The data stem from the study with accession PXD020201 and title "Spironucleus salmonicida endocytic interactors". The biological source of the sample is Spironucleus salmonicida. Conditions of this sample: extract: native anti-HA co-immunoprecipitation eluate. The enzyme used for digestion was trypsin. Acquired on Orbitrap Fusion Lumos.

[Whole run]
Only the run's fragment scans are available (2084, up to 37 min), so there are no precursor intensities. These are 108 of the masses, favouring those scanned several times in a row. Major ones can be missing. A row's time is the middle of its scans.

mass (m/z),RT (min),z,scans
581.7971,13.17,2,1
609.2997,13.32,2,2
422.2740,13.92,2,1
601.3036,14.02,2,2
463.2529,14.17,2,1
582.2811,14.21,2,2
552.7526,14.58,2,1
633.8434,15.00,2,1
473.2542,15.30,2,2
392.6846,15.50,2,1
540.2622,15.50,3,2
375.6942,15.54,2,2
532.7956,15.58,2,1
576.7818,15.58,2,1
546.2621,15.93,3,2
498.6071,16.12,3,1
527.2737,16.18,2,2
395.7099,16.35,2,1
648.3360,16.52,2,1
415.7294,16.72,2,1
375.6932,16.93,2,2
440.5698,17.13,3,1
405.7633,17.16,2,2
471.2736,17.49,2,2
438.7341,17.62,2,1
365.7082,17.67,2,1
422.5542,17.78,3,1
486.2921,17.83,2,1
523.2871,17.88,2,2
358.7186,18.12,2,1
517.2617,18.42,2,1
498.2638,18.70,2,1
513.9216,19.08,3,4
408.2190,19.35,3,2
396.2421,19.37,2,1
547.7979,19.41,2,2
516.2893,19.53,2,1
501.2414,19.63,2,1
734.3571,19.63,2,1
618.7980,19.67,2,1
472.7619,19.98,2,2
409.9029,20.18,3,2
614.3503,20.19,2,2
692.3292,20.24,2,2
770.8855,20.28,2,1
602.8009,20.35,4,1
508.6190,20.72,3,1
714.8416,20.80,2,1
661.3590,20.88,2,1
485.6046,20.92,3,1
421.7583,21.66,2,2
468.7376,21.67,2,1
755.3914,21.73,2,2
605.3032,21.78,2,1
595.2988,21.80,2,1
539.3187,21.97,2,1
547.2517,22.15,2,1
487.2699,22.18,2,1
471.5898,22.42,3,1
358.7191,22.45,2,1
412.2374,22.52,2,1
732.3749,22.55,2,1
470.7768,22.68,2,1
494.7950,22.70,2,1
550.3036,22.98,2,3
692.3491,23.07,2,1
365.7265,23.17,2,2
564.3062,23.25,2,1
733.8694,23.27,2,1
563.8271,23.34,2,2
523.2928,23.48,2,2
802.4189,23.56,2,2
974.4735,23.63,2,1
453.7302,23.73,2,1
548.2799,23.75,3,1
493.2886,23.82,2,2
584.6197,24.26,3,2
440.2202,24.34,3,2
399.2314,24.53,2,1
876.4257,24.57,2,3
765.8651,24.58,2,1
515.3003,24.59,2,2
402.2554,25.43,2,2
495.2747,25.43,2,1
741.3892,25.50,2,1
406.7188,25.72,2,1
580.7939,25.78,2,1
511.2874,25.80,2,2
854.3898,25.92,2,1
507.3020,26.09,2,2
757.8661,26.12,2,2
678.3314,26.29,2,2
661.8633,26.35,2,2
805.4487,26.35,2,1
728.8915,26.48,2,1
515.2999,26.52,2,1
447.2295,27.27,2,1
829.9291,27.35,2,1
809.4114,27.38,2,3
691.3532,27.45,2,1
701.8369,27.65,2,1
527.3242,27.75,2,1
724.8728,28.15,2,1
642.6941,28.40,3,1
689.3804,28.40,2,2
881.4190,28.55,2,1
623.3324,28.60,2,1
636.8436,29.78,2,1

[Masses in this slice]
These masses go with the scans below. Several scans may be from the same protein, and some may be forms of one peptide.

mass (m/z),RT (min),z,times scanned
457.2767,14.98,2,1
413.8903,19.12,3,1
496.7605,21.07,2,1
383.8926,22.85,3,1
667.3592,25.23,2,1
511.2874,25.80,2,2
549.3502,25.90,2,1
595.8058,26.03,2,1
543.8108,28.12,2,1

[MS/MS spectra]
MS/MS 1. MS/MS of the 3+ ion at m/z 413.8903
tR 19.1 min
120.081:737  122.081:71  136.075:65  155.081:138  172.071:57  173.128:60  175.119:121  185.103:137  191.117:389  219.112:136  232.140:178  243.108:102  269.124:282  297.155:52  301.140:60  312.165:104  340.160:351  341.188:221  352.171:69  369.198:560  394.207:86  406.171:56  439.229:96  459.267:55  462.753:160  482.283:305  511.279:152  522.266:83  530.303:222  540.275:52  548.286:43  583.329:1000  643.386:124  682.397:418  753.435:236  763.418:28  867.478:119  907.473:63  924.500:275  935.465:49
Assigned peaks: 175.119 y1 +R, 232.140 y2 +G, 369.198 y3 +H, 185.103 y3++, 482.283 y4 +I, 583.329 y5 +T, 682.397 y6 +V, 753.435 y7 +A, 867.478 y8 +N, 924.500 y9 +G, 462.753 y9++, 511.279 y10++ +P, 341.188 y10+++, 219.112 b2 +FA, 352.171 y3-NH3, 907.473 y9-NH3, 191.117 a2, 155.081 int PG, 172.071 int GN, 243.108 int GNA, 269.124 int PGN, 340.160 int APGN, 439.229 int PGNAV, 540.275 int PGNAVT, 120.081 F immonium
Candidate: FAPGNAVTIHGR - firm

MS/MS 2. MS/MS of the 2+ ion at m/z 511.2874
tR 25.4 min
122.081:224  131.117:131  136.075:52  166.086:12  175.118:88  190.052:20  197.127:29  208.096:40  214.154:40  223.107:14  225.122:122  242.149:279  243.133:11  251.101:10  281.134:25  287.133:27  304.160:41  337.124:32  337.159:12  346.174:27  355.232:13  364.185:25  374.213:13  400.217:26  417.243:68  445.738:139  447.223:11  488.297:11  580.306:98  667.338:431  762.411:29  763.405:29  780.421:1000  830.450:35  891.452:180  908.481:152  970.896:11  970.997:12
Assigned peaks: 175.118 y1 +R, 304.160 y2 +E, 417.243 y3 +L, 580.306 y4 +Y, 667.338 y5 +S, 780.421 y6 +L, 908.481 y7 +Q, 242.149 b2 +IQ, 355.232 b3 +L, 287.133 y2-NH3, 400.217 y3-NH3, 762.411 y6-H2O, 891.452 y7-NH3, 445.738 y7-H2O++, 225.122 b2-NH3, 214.154 a2, 223.107 int SY-CO, 243.133 int LE, 251.101 int SY, 346.174 int LSY-H2O, 364.185 int LSY, 136.075 Y immonium
Candidate: IQLSYLER - firm

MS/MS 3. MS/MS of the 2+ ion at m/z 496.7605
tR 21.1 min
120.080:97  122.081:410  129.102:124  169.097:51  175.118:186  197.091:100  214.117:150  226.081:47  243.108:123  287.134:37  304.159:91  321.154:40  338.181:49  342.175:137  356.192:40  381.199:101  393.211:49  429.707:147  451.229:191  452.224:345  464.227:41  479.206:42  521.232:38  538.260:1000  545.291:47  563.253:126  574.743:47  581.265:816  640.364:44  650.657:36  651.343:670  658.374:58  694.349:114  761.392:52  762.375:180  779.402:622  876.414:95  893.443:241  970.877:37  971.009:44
Assigned peaks: 175.118 y1 +R, 304.159 y2 +E, 451.229 y3 +F, 538.260 y4 +S, 651.343 y5 +L, 779.402 y6 +Q, 893.443 y7 +N, 214.117 b2 +VN, 342.175 b3 +Q, 287.134 y2-NH3, 521.232 y4-NH3, 761.392 y6-H2O, 762.375 y6-NH3, 381.199 y6-H2O++, 876.414 y7-NH3, 197.091 b2-NH3, 243.108 int NQ, 356.192 int NQL, 120.080 F immonium
Candidate: VNQLSFER - firm

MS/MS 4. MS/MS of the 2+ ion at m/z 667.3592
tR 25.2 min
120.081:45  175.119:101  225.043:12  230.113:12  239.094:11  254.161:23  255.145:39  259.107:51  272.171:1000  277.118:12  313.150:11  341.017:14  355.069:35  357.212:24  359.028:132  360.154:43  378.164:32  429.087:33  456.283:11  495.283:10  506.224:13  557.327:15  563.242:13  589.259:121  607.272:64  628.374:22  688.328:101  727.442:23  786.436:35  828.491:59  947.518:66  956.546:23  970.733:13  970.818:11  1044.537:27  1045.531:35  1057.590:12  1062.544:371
Assigned peaks: 175.119 y1 +R, 272.171 y2 +P, 628.374 y5 +KID, 727.442 y6 +V, 828.491 y7 +T, 956.546 y8 +Q, 1057.590 y9 +T, 277.118 b2 +[Acetyl]-SF, 378.164 b3 +T, 506.224 b4 +Q, 607.272 b5 +T, 947.518 b8 +VKI, 1062.544 b9 +D, 254.161 y2-H2O, 255.145 y2-NH3, 259.107 b2-H2O, 360.154 b3-H2O, 589.259 b5-H2O, 688.328 b6-H2O, 1044.537 b9-H2O, 230.113 int TQ, 357.212 int KID, 456.283 int VKID, 120.081 F immonium, 1045.531 b9-H2O M+1
Candidate: [Acetyl]-SFTQTVKIDPR - firm

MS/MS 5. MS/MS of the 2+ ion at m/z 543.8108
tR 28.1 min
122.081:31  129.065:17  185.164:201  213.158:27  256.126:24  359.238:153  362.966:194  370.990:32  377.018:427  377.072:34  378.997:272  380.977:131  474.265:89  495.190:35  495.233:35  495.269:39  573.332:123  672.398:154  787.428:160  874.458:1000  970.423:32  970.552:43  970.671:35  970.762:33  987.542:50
Assigned peaks: 359.238 y3 +ALR, 474.265 y4 +D, 573.332 y5 +V, 672.398 y6 +V, 787.428 y7 +D, 874.458 y8 +S, 987.542 y9 +L, 213.158 b2 +VL, 185.164 a2
Candidate: VLSDVVDALR - firm

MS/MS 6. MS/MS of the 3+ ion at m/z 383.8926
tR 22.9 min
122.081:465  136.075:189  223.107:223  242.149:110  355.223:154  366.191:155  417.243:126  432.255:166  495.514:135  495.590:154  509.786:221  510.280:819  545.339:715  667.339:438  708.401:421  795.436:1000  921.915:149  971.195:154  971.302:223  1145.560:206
Relative to scan 2, the neutral mass is about 128.10 Da heavier. The peaks in common include that scan's b2. Moved by the same mass: scan 2's y2 to 432.255 (y3 here), y3 to 545.339 (y4 here), y4 to 708.401 (y5 here), y5 to 795.436 (y6 here).
Assigned peaks: 432.255 y3 +ERK, 545.339 y4 +L, 708.401 y5 +Y, 795.436 y6 +S, 242.149 b2 +IQ, 509.786 y8-H2O++, 510.280 y8-NH3++, 136.075 Y immonium
Candidate: IQLSYLERK - firm

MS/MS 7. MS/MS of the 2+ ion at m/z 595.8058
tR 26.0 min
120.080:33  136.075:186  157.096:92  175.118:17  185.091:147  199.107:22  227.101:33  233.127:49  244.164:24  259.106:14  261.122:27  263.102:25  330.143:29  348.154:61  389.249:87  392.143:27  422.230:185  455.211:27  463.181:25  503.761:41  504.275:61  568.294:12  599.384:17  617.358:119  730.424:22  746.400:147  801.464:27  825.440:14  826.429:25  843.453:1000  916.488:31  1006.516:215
Assigned peaks: 175.118 y1 +R, 389.249 y3 +LT, 504.275 y4 +D, 617.358 y5 +L, 746.400 y6 +E, 843.453 y7 +P, 422.230 y7++, 1006.516 y8 +Y, 503.761 y8++, 185.091 b2 +SP, 348.154 b3 +Y, 825.440 y7-H2O, 826.429 y7-NH3, 330.143 b3-H2O, 157.096 a2, 199.107 int PE-CO, 227.101 int PE, 233.127 int PY-CO, 261.122 int PY, 455.211 int PELD, 568.294 int PELDL, 136.075 Y immonium
Candidate: SPYPELDLTR - firm

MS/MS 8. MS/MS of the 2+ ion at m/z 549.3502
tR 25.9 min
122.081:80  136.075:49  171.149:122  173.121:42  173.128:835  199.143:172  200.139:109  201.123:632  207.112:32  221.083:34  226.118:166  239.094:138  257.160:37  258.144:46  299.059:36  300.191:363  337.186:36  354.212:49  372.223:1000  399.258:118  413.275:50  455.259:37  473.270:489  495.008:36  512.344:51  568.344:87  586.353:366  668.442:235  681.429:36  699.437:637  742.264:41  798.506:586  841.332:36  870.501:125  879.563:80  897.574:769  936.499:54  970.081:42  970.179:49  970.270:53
Assigned peaks: 372.223 y3 +PQK, 473.270 y4 +T, 586.353 y5 +L, 699.437 y6 +I, 798.506 y7 +V, 897.574 y8 +V, 201.123 b2 +TV, 300.191 b3 +V, 399.258 b4 +V, 512.344 b5 +I, 257.160 y2-H2O, 258.144 y2-NH3, 354.212 y3-H2O, 455.259 y4-H2O, 568.344 y5-H2O, 681.429 y6-H2O, 879.563 y8-H2O, 173.128 a2, 171.149 int VV-CO, 199.143 int VV, 226.118 int PQ
Candidate: TVVVILTPQK - firm

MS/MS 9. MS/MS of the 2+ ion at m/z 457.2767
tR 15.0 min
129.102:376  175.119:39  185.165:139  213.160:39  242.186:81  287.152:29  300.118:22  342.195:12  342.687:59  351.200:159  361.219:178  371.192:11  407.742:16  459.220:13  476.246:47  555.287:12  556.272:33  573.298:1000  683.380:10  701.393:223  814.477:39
Assigned peaks: 175.119 y1 +R, 361.219 y3 +SV, 476.246 y4 +D, 573.298 y5 +P, 287.152 y5++, 701.393 y6 +K, 351.200 y6++, 814.477 y7 +L, 407.742 y7++, 213.160 b2 +VL, 459.220 y4-NH3, 555.287 y5-H2O, 556.272 y5-NH3, 683.380 y6-H2O, 342.195 y6-H2O++, 342.687 y6-NH3++, 185.165 a2, 242.186 int LK, 300.118 int PDS
Candidate: VLKPDSVR - firm

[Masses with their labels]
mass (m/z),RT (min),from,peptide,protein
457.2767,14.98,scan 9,VLKPDSVR,Nucleoside diphosphate kinase (V6LXQ7)
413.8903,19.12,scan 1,FAPGNAVTIHGR,Nucleoside diphosphate kinase (V6LXQ7)
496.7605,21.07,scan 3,VNQLSFER,Nucleoside diphosphate kinase (V6LXQ7)
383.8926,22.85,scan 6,IQLSYLERK,Nucleoside diphosphate kinase (V6LXQ7)
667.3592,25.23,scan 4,[Acetyl]-SFTQTVKIDPR,Nucleoside diphosphate kinase (V6LXQ7)
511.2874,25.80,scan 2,IQLSYLER,Nucleoside diphosphate kinase (V6LXQ7)
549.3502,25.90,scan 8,TVVVILTPQK,Nucleoside diphosphate kinase (V6LXQ7)
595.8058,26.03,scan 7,SPYPELDLTR,Nucleoside diphosphate kinase (V6LXQ7)
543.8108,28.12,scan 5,VLSDVVDALR,Nucleoside diphosphate kinase (V6LXQ7)

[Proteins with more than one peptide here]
- Scans 1, 2, 3, 4, 5, 6, 7, 8 and 9: 9 peptides of Nucleoside diphosphate kinase (SS50377_10731, V6LXQ7). These scans cover residues 2-12, 65-86, 123-149, 250-259 and 342-349 of its 382 residues.